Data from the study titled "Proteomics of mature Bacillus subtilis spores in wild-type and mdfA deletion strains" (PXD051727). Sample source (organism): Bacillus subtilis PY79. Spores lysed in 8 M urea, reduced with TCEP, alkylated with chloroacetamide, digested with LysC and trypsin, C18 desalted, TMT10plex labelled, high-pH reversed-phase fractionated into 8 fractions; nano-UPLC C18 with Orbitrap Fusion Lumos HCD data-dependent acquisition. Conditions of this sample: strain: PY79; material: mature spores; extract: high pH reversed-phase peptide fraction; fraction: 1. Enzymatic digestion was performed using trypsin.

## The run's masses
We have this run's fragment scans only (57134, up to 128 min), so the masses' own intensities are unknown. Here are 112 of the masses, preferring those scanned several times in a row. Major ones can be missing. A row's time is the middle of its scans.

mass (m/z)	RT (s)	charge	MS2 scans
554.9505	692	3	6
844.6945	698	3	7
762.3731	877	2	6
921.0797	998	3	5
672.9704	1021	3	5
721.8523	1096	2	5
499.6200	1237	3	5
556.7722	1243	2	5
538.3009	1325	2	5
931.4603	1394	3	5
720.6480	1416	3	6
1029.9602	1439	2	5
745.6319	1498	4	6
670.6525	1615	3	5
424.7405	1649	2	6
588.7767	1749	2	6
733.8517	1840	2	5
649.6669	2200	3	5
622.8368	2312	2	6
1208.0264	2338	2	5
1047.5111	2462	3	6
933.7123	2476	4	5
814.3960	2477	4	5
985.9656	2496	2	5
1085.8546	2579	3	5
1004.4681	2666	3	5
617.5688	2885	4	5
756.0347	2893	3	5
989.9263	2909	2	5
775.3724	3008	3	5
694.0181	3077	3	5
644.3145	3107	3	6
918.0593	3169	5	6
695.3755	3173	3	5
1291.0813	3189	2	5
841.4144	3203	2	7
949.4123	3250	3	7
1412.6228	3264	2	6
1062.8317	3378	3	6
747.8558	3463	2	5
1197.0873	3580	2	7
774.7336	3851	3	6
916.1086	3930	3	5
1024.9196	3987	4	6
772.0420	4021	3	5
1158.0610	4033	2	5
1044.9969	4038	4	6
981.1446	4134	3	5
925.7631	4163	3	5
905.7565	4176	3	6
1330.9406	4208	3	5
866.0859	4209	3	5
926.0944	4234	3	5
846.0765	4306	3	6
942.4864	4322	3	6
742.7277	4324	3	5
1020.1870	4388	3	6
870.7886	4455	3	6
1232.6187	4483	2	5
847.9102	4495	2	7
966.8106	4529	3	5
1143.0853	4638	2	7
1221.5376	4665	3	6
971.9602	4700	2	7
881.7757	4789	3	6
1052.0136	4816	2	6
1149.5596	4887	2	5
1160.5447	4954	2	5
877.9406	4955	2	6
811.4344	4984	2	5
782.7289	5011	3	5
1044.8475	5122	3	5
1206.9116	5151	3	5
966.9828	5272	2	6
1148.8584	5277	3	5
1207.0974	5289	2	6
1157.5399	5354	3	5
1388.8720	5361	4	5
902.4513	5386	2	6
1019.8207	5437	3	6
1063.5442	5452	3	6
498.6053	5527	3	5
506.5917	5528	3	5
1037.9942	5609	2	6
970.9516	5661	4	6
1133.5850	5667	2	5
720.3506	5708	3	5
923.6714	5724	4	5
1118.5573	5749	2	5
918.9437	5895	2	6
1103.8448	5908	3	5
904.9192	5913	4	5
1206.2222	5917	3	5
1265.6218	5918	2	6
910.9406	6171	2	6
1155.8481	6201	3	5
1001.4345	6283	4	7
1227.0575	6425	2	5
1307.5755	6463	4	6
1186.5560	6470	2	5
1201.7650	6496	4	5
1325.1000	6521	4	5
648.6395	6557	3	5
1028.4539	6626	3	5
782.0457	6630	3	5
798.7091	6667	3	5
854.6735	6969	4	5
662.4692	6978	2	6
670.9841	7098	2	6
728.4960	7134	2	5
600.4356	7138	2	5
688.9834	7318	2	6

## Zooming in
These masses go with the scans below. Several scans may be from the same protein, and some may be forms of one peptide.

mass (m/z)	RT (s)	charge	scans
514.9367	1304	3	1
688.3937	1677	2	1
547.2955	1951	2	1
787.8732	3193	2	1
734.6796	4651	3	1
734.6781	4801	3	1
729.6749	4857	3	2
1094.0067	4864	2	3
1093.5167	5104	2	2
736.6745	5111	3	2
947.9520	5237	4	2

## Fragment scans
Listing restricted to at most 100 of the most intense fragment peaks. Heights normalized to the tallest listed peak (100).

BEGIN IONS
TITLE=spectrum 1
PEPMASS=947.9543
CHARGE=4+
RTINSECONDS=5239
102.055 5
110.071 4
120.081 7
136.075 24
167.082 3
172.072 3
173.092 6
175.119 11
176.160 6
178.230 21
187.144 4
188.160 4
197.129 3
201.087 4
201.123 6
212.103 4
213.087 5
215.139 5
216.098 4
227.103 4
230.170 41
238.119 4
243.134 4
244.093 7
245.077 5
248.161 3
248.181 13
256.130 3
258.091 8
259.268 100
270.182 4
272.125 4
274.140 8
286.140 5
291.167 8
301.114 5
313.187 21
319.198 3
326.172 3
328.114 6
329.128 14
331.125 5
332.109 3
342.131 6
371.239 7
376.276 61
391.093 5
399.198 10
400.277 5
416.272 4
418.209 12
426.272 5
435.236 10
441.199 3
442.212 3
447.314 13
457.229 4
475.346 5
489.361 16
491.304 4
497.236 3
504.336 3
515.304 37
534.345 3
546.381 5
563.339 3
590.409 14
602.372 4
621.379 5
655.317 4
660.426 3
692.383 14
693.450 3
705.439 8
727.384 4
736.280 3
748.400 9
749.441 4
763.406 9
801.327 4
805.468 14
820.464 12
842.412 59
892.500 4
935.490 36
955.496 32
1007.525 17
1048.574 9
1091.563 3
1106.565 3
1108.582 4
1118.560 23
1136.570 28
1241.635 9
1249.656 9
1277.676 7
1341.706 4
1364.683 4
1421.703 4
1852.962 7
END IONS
Best candidate: (+229.16)-AVDPDDIYSQDC(+57.02)DIYAPC(+57.02)ALGATIN(+0.98)DDTIK(+229.16)
Reliability: 0.90
From: Leucine dehydrogenase (yqiT, P54531)
Annotated peaks: 376.276 is y1, 842.412 is b6, 230.170 is intact tag, 515.304 is b3, 935.490 is y6, 955.496 is b7, 136.075 is immonium Y, 1118.560 is b8, 313.187 is int ALGA, 489.361 is y2, 329.128 is int APC(+57.02), 590.409 is y3, 820.464 is y5, 1048.574 is y7, 705.439 is y4, 1277.676 is y10, 328.114 is int DPD, 400.277 is b2, 391.093 is int DC(+57.02)D, 331.125 is int SQD, 727.384 is b5, 332.109 is int DDT, 442.212 is int PC(+57.02)AL, 441.199 is int PDDI

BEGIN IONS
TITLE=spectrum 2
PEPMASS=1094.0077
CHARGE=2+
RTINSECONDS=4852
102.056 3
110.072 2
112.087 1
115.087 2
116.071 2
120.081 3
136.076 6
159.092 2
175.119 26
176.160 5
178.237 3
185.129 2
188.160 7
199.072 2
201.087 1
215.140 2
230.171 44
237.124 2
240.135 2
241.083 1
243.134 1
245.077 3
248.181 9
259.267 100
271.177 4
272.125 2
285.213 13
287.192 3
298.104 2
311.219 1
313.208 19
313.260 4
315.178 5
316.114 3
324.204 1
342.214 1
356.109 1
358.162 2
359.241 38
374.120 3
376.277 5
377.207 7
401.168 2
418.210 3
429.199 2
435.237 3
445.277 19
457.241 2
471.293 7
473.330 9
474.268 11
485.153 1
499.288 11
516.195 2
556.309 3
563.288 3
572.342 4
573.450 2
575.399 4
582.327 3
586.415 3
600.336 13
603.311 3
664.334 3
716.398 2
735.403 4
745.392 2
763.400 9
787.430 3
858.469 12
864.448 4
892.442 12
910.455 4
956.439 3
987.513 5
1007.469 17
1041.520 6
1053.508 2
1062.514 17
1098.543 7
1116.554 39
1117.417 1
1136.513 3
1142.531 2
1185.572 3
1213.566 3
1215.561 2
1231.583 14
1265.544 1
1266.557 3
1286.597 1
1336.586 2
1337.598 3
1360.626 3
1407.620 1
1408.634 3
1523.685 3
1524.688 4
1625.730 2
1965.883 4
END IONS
Best candidate: (+229.16)-M(+15.99)WTYEN(+0.98)EEAAIEDALR
Reliability: 0.99
From: Leucine dehydrogenase (yqiT, P54531)
Annotated peaks: 230.171 is intact tag, 1116.554 is y10, 359.241 is y3, 175.119 is y1, 1007.469 is b6-64, 1231.583 is y11, 600.336 is b3-64, 892.442 is b5-64, 858.469 is y8, 474.268 is y4, 499.288 is b2-64, 763.400 is b4-64, 377.207 is b1, 1098.543 is y10-18, 136.076 is immonium Y, 987.513 is y9, 1524.688 is y13 iso1, 271.177 is y2-17, 1136.513 is b7-64, 787.430 is y7, 374.120 is int EN(+0.98)E, 102.056 is immonium E, 316.114 is int EDA, 664.334 is b3, 1213.566 is y11-18, 603.311 is y5, 563.288 is b2, 956.439 is b5, 1523.685 is y13, 1360.626 is y12, 159.092 is immonium W, 716.398 is y6, 457.241 is y4-17, 358.162 is int IED, 272.125 is int EAA, 1336.586 is b9-64, 429.199 is int AIED, 298.104 is int EDA-18, 401.168 is int EEAA, 342.214 is y3-17, 112.087 is immonium R-17, 356.109 is int EN(+0.98)E-18, 1407.620 is b10-64

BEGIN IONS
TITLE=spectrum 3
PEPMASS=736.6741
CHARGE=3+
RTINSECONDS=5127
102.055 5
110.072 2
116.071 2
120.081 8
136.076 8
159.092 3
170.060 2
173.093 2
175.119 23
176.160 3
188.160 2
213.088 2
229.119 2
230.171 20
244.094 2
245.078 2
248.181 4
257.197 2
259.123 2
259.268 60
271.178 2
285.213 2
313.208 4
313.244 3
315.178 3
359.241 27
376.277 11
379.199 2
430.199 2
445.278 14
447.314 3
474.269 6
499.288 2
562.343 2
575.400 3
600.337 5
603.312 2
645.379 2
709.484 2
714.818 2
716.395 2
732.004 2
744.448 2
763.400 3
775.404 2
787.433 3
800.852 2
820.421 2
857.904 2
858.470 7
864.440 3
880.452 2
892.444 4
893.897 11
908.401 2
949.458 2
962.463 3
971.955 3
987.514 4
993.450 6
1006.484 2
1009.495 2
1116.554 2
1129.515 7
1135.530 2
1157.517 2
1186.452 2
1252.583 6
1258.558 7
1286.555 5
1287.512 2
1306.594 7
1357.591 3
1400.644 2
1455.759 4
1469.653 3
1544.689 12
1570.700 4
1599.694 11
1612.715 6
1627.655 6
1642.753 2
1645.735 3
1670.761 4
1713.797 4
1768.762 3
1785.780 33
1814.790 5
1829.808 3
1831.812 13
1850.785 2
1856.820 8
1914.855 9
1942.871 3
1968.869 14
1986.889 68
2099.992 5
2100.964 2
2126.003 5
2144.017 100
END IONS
Compared with scan 2, the neutral mass is about 21.00 Da heavier. Recurring here: scan 2's y3, y4, y5, y6, y7, y8, y9 and y10. Shifted by that mass: that scan's y13 to 1544.689.
Best candidate: (+229.16)-M(+15.99)WTYENEEAAIEDALR plus a sodium ion in place of a proton (+21.982 Da), site not determined
Reliability: 0.90
From: Leucine dehydrogenase (yqiT, P54531)
Annotated peaks: 1785.780 is b13-64, 359.241 is y3, 175.119 is y1, 230.171 is intact tag, 1831.812 is y15, 1544.689 is y13, 136.076 is immonium Y, 1856.820 is b14-64, 858.470 is y8, 474.269 is y4, 600.337 is b3-64, 102.055 is immonium E, 1814.790 is y15-17, 1286.555 is b8-64, 1670.761 is b12-64, 987.514 is y9, 763.400 is b4-64, 1645.735 is y14, 1357.591 is b9-64, 159.092 is immonium W, 787.433 is y7, 499.288 is b2-64, 271.178 is y2-17, 603.312 is y5, 716.395 is y6, 1157.517 is b7-64, 1116.554 is y10

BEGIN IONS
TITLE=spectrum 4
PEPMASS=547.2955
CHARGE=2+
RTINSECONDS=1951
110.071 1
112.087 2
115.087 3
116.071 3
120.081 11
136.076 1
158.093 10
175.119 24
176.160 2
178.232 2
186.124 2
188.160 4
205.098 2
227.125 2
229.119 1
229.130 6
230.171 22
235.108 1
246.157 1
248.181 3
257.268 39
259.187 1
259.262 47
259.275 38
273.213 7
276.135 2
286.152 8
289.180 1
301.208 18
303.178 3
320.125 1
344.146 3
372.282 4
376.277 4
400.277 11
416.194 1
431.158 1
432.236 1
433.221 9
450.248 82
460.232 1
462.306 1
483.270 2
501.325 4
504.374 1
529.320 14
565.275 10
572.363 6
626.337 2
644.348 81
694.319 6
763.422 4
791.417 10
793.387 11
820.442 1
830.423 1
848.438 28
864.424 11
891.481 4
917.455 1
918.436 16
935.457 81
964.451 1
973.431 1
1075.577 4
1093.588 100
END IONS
Best candidate: (+229.16)-AVEDFGAR
Reliability: 0.99
From: Leucine dehydrogenase (yqiT, P54531)
Annotated peaks: 1093.588 is parent, 450.248 is y4, 644.348 is b4, 848.438 is b6, 175.119 is y1, 230.171 is intact tag, 301.208 is b1, 529.320 is b3, 400.277 is b2, 793.387 is y7, 120.081 is immonium F, 158.093 is y1-17, 791.417 is b5, 565.275 is y5, 433.221 is y4-17, 286.152 is y3-17, 273.213 is a1, 229.130 is y2-17, 694.319 is y6, 372.282 is a2, 763.422 is a5, 501.325 is a3, 303.178 is y3, 344.146 is int VED, 205.098 is int FG, 112.087 is immonium R-17, 276.135 is int FGA, 626.337 is b4-18, 246.157 is y2, 320.125 is int DFG, 830.423 is b6-18, 229.119 is int VE, 432.236 is y4-18, 820.442 is a6

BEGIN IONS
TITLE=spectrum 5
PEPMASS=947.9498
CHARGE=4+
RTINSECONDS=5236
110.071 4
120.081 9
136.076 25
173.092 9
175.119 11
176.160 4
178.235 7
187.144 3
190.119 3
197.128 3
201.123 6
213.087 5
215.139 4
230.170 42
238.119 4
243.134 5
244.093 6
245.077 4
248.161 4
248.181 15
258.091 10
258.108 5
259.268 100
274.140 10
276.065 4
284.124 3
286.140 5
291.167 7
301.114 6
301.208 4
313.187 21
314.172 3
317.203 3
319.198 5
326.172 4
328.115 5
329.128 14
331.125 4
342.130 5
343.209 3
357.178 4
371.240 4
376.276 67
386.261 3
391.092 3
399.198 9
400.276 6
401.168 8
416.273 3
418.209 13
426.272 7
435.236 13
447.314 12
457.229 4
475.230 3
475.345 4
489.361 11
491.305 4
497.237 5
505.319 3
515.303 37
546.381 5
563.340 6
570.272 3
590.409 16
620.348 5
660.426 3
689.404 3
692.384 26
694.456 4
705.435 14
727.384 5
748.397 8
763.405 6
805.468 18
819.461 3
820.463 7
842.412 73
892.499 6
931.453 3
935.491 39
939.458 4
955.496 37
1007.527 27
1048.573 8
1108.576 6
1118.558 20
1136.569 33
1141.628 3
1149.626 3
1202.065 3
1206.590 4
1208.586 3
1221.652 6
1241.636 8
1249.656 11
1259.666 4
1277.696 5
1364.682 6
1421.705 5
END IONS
The same precursor as scan 1 and at about the same time. Shared peaks include that scan's b8, y1, y2, y3, y4, y5, y6 and y7.
Best candidate: (+229.16)-AVDPDDIYSQDC(+57.02)DIYAPC(+57.02)ALGATIN(+0.98)DDTIK(+229.16)
Reliability: 0.99
From: Leucine dehydrogenase (yqiT, P54531)
Annotated peaks: 842.412 is b6, 376.276 is y1, 230.170 is intact tag, 935.491 is y6, 515.303 is b3, 955.496 is b7, 136.076 is immonium Y, 313.187 is int ALGA, 1118.558 is b8, 590.409 is y3, 329.128 is int APC(+57.02), 705.435 is y4, 489.361 is y2, 1048.573 is y7, 820.463 is y5, 400.276 is b2, 727.384 is b5, 328.115 is int DPD, 301.208 is b1, 331.125 is int SQD, 1259.666 is y10-18, 1149.626 is y8, 391.092 is int DC(+57.02)D, 570.272 is int PC(+57.02)ALGA

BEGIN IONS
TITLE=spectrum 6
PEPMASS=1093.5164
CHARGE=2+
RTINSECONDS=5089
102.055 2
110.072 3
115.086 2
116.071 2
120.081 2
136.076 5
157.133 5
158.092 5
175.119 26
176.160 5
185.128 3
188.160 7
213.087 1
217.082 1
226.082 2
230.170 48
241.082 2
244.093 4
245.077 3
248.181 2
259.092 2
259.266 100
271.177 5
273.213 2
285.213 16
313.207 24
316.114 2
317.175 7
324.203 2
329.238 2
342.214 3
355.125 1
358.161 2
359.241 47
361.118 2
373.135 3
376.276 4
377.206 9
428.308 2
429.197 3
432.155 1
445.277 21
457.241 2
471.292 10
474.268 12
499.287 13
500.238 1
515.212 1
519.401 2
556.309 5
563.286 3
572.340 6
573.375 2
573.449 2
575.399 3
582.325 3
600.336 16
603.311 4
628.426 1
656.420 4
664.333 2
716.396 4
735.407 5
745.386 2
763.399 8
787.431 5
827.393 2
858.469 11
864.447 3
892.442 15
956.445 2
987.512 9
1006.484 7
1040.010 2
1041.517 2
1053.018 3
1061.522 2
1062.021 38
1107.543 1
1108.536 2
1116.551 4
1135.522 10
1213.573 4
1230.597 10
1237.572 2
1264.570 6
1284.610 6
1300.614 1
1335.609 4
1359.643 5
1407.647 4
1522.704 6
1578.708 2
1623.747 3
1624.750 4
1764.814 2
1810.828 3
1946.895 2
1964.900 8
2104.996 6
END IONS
Against scan 2, this peptide measures about 0.98 Da lighter. The peaks in common include that scan's y3, y4, y5, y6, y7, y8, y9 and y10. Shifted by that mass: scan 2's y11 to 1230.597, y12 to 1359.643, y13 to 1522.704.
Best candidate: (+229.16)-M(+15.99)WTYENEEAAIEDALR
Reliability: 0.99
From: Leucine dehydrogenase (yqiT, P54531)
Annotated peaks: 230.170 is intact tag, 359.241 is y3, 175.119 is y1, 600.336 is b3-64, 892.442 is b5-64, 499.287 is b2-64, 474.268 is y4, 858.469 is y8, 1135.522 is b7-64, 1230.597 is y11, 987.512 is y9, 377.206 is b1, 763.399 is b4-64, 1006.484 is b6-64, 1522.704 is y13, 1264.570 is b8-64, 787.431 is y7, 271.177 is y2-17, 1359.643 is y12, 136.076 is immonium Y, 158.092 is y1-17, 1624.750 is y14 iso1, 603.311 is y5, 1213.573 is y11-17, 1335.609 is b9-64, 716.396 is y6, 1116.551 is y10, 429.197 is int AIED, 563.286 is b2, 1623.747 is y14, 342.214 is y3-17, 373.135 is int ENE, 102.055 is immonium E, 664.333 is b3, 316.114 is int EDA, 956.445 is b5, 457.241 is y4-17, 358.161 is int IED, 827.393 is b4, 1061.522 is parent-64^2+, 355.125 is int ENE-18

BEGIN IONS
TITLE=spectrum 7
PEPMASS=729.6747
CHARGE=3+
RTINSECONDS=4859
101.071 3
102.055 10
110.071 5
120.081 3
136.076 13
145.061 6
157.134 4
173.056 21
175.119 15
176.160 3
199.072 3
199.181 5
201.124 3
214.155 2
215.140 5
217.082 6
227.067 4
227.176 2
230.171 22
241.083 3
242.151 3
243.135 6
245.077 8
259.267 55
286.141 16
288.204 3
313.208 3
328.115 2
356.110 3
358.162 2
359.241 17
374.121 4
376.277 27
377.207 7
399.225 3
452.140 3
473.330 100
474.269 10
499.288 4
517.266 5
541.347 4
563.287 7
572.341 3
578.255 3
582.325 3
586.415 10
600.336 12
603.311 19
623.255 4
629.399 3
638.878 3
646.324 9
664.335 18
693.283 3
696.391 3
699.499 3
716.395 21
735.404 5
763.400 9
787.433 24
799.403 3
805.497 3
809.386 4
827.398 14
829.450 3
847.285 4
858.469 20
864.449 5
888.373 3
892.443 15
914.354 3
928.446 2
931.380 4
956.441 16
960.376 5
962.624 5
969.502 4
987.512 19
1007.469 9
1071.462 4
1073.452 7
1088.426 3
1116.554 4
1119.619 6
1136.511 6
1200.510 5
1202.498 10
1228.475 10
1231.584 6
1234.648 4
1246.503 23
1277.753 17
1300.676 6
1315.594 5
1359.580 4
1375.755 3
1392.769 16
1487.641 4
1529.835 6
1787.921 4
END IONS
Same neutral mass as scan 2, in a different charge state and at about the same time. Shared peaks include scan 2's y4, y5, y6, y7, y8, y9, y10 and y11.
Best candidate: (+229.16)-M(+15.99)WTYEN(+0.98)EEAAIEDALR
Reliability: 0.98
From: Leucine dehydrogenase (yqiT, P54531)
Annotated peaks: 787.433 is y7, 230.171 is intact tag, 716.395 is y6, 858.469 is y8, 603.311 is y5, 987.512 is y9, 664.335 is b3, 359.241 is y3, 956.441 is b5, 175.119 is y1, 892.443 is b5-64, 827.398 is b4, 136.076 is immonium Y, 600.336 is b3-64, 102.055 is immonium E, 474.269 is y4, 763.400 is b4-64, 646.324 is b3-18, 1007.469 is b6-64, 563.287 is b2, 377.207 is b1, 1231.584 is y11, 1136.511 is b7-64, 1200.510 is b7, 499.288 is b2-64, 969.502 is y9-18, 1071.462 is b6, 809.386 is b4-18, 1116.554 is y10, 374.121 is int EN(+0.98)E, 799.403 is a4, 356.110 is int EN(+0.98)E-18, 288.204 is y2, 928.446 is a5, 358.162 is int IED

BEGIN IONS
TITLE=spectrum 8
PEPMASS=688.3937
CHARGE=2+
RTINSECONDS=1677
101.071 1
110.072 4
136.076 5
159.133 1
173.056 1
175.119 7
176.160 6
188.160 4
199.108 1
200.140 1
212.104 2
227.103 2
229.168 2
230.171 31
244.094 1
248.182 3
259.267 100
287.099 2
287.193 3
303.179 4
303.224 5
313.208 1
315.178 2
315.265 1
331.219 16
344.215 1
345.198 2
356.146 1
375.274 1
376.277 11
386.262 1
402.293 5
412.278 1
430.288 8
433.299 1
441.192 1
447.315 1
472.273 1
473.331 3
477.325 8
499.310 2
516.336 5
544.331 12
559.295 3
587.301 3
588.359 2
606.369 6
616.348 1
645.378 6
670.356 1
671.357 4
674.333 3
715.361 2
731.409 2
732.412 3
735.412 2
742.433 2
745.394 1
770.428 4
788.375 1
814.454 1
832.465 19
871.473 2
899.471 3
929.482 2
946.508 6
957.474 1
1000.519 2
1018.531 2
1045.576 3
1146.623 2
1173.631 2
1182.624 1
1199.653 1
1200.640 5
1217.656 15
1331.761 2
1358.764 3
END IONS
Best candidate: (+229.16)-TVNPEETK(+229.16)
Reliability: 0.99
From: tRNA threonylcarbamoyladenosine biosynthesis protein TsaE (tsaE, O05515)
Annotated peaks: 230.171 is intact tag, 832.465 is y5, 331.219 is b1, 544.331 is b3, 376.277 is y1, 430.288 is b2, 477.325 is y2, 946.508 is y6, 606.369 is y3, 303.224 is a1, 516.336 is a3, 402.293 is a2, 770.428 is b5, 899.471 is b6, 1045.576 is y7, 871.473 is a6, 735.412 is y4, 588.359 is y3-18, 929.482 is y6-17, 742.433 is a5, 1000.519 is b7, 356.146 is int PEE, 412.278 is b2-18, 814.454 is y5-18

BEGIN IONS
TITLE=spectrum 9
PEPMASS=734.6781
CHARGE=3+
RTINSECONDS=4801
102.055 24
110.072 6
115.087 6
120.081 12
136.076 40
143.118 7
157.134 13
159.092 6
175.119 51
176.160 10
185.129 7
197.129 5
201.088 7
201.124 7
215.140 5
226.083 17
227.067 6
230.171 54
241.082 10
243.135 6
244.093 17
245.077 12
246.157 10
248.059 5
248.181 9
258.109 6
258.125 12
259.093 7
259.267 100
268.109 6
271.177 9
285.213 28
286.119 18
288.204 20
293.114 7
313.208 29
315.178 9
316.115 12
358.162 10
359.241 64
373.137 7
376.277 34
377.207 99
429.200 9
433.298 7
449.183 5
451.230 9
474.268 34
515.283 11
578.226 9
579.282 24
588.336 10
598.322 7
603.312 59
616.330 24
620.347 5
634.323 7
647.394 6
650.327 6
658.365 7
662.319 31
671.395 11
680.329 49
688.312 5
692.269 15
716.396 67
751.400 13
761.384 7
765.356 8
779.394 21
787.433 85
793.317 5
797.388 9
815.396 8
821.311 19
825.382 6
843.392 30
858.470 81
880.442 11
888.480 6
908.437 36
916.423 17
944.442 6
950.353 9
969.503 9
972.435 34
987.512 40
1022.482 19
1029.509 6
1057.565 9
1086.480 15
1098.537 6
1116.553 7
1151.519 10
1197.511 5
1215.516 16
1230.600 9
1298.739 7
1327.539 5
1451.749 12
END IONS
Relative to scan 6, the neutral mass is about 15.99 Da heavier. Shared peaks include that scan's y4, y5, y6, y7, y8, y9, y10 and y11. Moved by the same mass: scan 6's b2 to 579.282, b3 to 680.329, b4 to 843.392, b5 to 972.435.
Best candidate: (+229.16)-M(+15.99)W(+15.99)TYENEEAAIEDALR
Reliability: 0.90
From: Leucine dehydrogenase (yqiT, P54531)
Annotated peaks: 377.207 is b1, 787.433 is y7, 858.470 is y8, 716.396 is y6, 359.241 is y3, 603.312 is y5, 230.171 is intact tag, 175.119 is y1, 680.329 is b3, 136.076 is immonium Y, 987.512 is y9, 908.437 is b5-64, 474.268 is y4, 972.435 is b5, 662.319 is b3-18, 843.392 is b4, 579.282 is b2, 102.055 is immonium E, 616.330 is b3-64, 779.394 is b4-64, 288.204 is y2, 1022.482 is b6-64, 226.083 is int EN-18, 244.093 is int EN, 1215.516 is b7, 1086.480 is b6, 157.134 is int AI-28, 316.115 is int EDA, 245.077 is int ED, 515.283 is b2-64, 1151.519 is b7-64, 241.082 is int EE-18, 358.162 is int IED, 969.503 is y9-18, 1230.600 is y11, 429.200 is int AIED, 271.177 is y2-17, 815.396 is a4, 1116.553 is y10, 185.129 is int AI, 293.114 is int YE, 201.088 is int EA, 259.093 is int EE, 373.137 is int ENE, 243.135 is int IE, 825.382 is b4-18, 227.067 is int ED-18, 944.442 is a5, 159.092 is immonium W, 1098.537 is y10-18, 215.140 is int IE-28, 1327.539 is b8-17, 1197.511 is b7-18

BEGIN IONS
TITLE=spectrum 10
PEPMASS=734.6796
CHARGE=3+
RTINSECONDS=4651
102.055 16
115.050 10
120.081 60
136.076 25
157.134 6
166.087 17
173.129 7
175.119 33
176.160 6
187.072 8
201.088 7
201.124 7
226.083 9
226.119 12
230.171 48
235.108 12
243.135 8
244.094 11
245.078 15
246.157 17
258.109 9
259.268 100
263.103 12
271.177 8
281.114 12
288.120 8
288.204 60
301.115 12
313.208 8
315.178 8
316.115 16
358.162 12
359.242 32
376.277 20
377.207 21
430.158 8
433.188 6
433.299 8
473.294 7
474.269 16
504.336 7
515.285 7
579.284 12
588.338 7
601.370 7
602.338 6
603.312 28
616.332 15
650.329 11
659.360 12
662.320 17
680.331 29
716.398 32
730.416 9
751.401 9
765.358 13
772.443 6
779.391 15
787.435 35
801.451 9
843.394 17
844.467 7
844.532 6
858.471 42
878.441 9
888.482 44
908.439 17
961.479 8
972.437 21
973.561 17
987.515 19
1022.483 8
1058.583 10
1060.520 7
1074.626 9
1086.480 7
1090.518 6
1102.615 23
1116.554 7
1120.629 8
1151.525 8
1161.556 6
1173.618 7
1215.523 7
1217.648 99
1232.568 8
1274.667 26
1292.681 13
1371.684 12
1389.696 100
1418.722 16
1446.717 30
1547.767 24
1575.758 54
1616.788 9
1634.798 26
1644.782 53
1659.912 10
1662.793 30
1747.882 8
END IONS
Same precursor as scan 9, but 3 min earlier. Recurring here: that scan's y3, y4, y5, y6, y7, y8, y9 and y10.
Best candidate: (+229.16)-M(+15.99)W(+15.99)TYENEEAAIEDALR
Reliability: 0.90
From: Leucine dehydrogenase (yqiT, P54531)
Annotated peaks: 288.204 is y2, 230.171 is intact tag, 858.471 is y8, 787.435 is y7, 175.119 is y1, 359.242 is y3, 716.398 is y6, 680.331 is b3, 603.312 is y5, 136.076 is immonium Y, 972.437 is b5, 377.207 is b1, 987.515 is y9, 908.439 is b5-64, 843.394 is b4, 662.320 is b3-18, 474.269 is y4, 102.055 is immonium E, 316.115 is int EDA, 616.332 is b3-64, 779.391 is b4-64, 579.284 is b2, 358.162 is int IED, 1022.483 is b6-64, 271.177 is y2-17, 1151.525 is b7-64, 1215.523 is b7, 1086.480 is b6, 515.285 is b2-64, 1116.554 is y10

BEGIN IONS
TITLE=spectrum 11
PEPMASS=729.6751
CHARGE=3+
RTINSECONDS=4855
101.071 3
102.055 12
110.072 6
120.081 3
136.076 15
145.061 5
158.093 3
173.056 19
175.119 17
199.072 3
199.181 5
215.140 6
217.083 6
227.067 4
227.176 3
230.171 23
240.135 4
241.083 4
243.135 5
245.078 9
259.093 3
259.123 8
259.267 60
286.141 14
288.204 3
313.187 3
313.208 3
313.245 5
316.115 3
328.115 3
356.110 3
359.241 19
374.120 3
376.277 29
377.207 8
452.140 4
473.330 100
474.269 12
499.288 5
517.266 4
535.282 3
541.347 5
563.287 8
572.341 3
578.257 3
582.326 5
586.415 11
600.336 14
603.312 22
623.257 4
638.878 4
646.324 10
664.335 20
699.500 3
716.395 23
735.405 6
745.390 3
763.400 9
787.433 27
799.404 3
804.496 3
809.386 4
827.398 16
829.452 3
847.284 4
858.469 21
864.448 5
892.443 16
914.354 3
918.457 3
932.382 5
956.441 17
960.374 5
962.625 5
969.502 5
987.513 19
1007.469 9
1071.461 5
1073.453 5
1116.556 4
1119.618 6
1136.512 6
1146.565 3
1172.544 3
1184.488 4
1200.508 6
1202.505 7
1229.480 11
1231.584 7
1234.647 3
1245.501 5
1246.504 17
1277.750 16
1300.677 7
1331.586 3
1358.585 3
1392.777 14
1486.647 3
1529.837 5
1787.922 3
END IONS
Same precursor as scan 7 and at about the same time. Shared peaks include scan 7's y4, y5, y6, y7, y8, y9, y10 and y11.
Best candidate: (+229.16)-M(+15.99)WTYEN(+0.98)EEAAIEDALR
Reliability: 0.98
From: Leucine dehydrogenase (yqiT, P54531)
Annotated peaks: 787.433 is y7, 716.395 is y6, 230.171 is intact tag, 603.312 is y5, 858.469 is y8, 664.335 is b3, 987.513 is y9, 359.241 is y3, 956.441 is b5, 175.119 is y1, 892.443 is b5-64, 827.398 is b4, 136.076 is immonium Y, 600.336 is b3-64, 102.055 is immonium E, 474.269 is y4, 646.324 is b3-18, 763.400 is b4-64, 1007.469 is b6-64, 563.287 is b2, 377.207 is b1, 1231.584 is y11, 1200.508 is b7, 1136.512 is b7-64, 499.288 is b2-64, 969.502 is y9-18, 1071.461 is b6, 1116.556 is y10, 809.386 is b4-18, 288.204 is y2, 799.404 is a4, 356.110 is int EN(+0.98)E-18, 374.120 is int EN(+0.98)E, 316.115 is int EDA, 158.093 is y1-17

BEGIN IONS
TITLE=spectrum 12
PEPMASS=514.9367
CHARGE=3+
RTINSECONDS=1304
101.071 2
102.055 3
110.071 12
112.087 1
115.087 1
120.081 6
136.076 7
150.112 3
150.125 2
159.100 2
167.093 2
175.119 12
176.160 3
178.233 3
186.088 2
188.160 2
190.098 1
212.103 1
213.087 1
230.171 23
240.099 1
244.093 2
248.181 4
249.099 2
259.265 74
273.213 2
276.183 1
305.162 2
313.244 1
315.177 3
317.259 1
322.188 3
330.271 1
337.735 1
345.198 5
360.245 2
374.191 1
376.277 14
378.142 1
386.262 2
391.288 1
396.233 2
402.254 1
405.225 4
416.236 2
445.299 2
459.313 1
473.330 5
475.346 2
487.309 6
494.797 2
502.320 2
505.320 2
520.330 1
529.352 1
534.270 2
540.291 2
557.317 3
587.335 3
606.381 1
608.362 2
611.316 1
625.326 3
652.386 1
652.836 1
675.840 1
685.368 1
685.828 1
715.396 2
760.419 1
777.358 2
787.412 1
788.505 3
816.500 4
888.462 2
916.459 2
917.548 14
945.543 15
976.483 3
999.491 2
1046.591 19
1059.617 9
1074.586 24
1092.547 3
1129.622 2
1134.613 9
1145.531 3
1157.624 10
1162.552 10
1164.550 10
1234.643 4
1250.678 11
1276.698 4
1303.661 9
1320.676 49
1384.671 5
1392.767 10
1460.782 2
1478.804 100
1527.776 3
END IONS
Best candidate: (+229.16)-DK(+229.16)NEEM(+15.99)FR
Reliability: 0.90
From: Leucine dehydrogenase (yqiT, P54531)
Annotated peaks: 1074.586 is b5, 230.171 is intact tag, 1046.591 is a5, 945.543 is b4, 917.548 is a4, 175.119 is y1, 1157.624 is b6-64, 1134.613 is y7-64, 120.081 is immonium F, 345.198 is b1, 816.500 is b3, 405.225 is y3-64, 788.505 is a3, 322.188 is y2, 102.055 is immonium E, 534.270 is y4-64, 305.162 is y2-17, 777.358 is y6-64, 112.087 is immonium R-17, 675.840 is b7-18^2+, 611.316 is b6^2+

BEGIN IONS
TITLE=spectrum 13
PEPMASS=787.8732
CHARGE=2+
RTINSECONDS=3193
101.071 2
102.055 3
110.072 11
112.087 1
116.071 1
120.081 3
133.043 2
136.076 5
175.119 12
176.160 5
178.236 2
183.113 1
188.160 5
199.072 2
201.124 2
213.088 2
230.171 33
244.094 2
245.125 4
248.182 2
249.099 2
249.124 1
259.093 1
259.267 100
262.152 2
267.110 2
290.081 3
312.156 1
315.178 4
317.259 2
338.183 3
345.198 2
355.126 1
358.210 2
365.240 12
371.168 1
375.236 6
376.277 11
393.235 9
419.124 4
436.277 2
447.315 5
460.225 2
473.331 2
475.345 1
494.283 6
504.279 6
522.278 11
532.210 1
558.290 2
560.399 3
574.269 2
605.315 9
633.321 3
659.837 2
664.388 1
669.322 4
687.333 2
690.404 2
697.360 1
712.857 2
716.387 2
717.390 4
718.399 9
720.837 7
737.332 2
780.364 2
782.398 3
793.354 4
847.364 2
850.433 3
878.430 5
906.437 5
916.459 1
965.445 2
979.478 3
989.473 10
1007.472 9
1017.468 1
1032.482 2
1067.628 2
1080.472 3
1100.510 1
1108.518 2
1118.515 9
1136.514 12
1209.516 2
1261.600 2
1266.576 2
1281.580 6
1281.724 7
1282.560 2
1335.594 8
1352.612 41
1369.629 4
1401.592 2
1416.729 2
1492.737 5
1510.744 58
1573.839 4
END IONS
Best candidate: (+229.16)-YEM(+15.99)LC(+57.02)EELSR
Reliability: 0.99
From: tRNA threonylcarbamoyladenosine biosynthesis protein TsaE (tsaE, O05515)
Annotated peaks: 230.171 is intact tag, 175.119 is y1, 1136.514 is b7-64, 365.240 is a1, 522.278 is b2, 989.473 is y8-64, 718.399 is b4-64, 1007.472 is b6-64, 605.315 is b3-64, 393.235 is b1, 1118.515 is y9-64, 494.283 is a2, 504.279 is y4, 375.236 is y3, 906.437 is y7, 136.076 is immonium Y, 878.430 is b5-64, 245.125 is y2-17, 793.354 is y6, 102.055 is immonium E, 633.321 is y5, 782.398 is b4, 133.043 is immonium C(cam), 262.152 is y2, 358.210 is y3-17, 112.087 is immonium R-17

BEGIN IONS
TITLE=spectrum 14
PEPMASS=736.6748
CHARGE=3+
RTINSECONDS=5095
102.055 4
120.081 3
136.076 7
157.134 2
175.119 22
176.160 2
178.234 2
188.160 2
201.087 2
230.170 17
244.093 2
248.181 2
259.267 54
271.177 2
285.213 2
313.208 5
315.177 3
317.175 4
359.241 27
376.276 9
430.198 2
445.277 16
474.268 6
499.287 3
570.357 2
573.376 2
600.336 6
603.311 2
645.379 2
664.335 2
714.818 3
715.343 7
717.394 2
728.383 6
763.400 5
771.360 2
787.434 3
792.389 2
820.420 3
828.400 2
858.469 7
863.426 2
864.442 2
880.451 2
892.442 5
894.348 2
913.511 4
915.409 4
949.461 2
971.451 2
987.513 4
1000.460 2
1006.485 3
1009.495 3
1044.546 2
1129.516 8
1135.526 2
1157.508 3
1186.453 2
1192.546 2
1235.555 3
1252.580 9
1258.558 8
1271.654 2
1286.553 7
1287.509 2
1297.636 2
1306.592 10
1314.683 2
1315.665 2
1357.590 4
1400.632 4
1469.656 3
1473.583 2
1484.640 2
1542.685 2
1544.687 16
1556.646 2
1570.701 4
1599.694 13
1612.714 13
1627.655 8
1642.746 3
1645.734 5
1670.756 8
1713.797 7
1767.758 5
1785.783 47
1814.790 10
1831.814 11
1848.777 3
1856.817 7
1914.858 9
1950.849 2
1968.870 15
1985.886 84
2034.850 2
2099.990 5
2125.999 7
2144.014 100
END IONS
Same precursor as scan 3. A modification may sit on another residue here, which would move the fragments between the two sites. Shared peaks include that scan's y4, y5, y7, y8, y9, y13, y14 and y15.
Best candidate: (+229.16)-M(+15.99)WTYENEEAAIEDALR + a sodium ion in place of a proton (+21.982 Da) (site open)
Reliability: 0.90
From: Leucine dehydrogenase (yqiT, P54531)
Annotated peaks: 1785.783 is b13-64, 359.241 is y3, 175.119 is y1, 230.170 is intact tag, 1544.687 is y13, 1831.814 is y15, 1814.790 is y15-17, 1252.580 is y11, 1670.756 is b12-64, 1286.553 is b8-64, 1856.817 is b14-64, 858.469 is y8, 715.343 is parent-64^3+, 136.076 is immonium Y, 600.336 is b3-64, 474.268 is y4, 892.442 is b5-64, 1645.734 is y14, 763.400 is b4-64, 987.513 is y9, 102.055 is immonium E, 1357.590 is b9-64, 1157.508 is b7-64, 787.434 is y7, 499.287 is b2-64, 1235.555 is y11-17, 1006.485 is b6-64, 271.177 is y2-17, 603.311 is y5, 664.335 is b3

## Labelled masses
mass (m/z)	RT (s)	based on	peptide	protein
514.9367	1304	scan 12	(+229.16)-DK(+229.16)NEEM(+15.99)FR	yqiT
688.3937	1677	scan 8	(+229.16)-TVNPEETK(+229.16)	tsaE
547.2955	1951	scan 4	(+229.16)-AVEDFGAR	yqiT
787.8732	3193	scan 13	(+229.16)-YEM(+15.99)LC(+57.02)EELSR	tsaE
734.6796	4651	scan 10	(+229.16)-M(+15.99)W(+15.99)TYENEEAAIEDALR	yqiT
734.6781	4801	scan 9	(+229.16)-M(+15.99)W(+15.99)TYENEEAAIEDALR	yqiT
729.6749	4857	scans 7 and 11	(+229.16)-M(+15.99)WTYEN(+0.98)EEAAIEDALR	yqiT
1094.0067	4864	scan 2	(+229.16)-M(+15.99)WTYEN(+0.98)EEAAIEDALR	yqiT
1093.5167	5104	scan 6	(+229.16)-M(+15.99)WTYENEEAAIEDALR	yqiT
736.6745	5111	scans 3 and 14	(+229.16)-M(+15.99)WTYENEEAAIEDALR with a sodium ion in place of a proton (+21.982 Da); the site is not settled	yqiT
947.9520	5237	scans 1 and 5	(+229.16)-AVDPDDIYSQDC(+57.02)DIYAPC(+57.02)ALGATIN(+0.98)DDTIK(+229.16)	yqiT

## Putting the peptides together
- Scans 1, 2, 3, 4, 5, 6, 7, 9, 10, 11, 12 and 14: 4 peptides of Leucine dehydrogenase (yqiT, P54531). These scans cover residues 45-60, 90-97 and 212-249 of its 364 residues.
- Scans 8 and 13: 2 peptides of tRNA threonylcarbamoyladenosine biosynthesis protein TsaE (tsaE, O05515). These scans cover residues 8-15 and 143-152 of its 158 residues.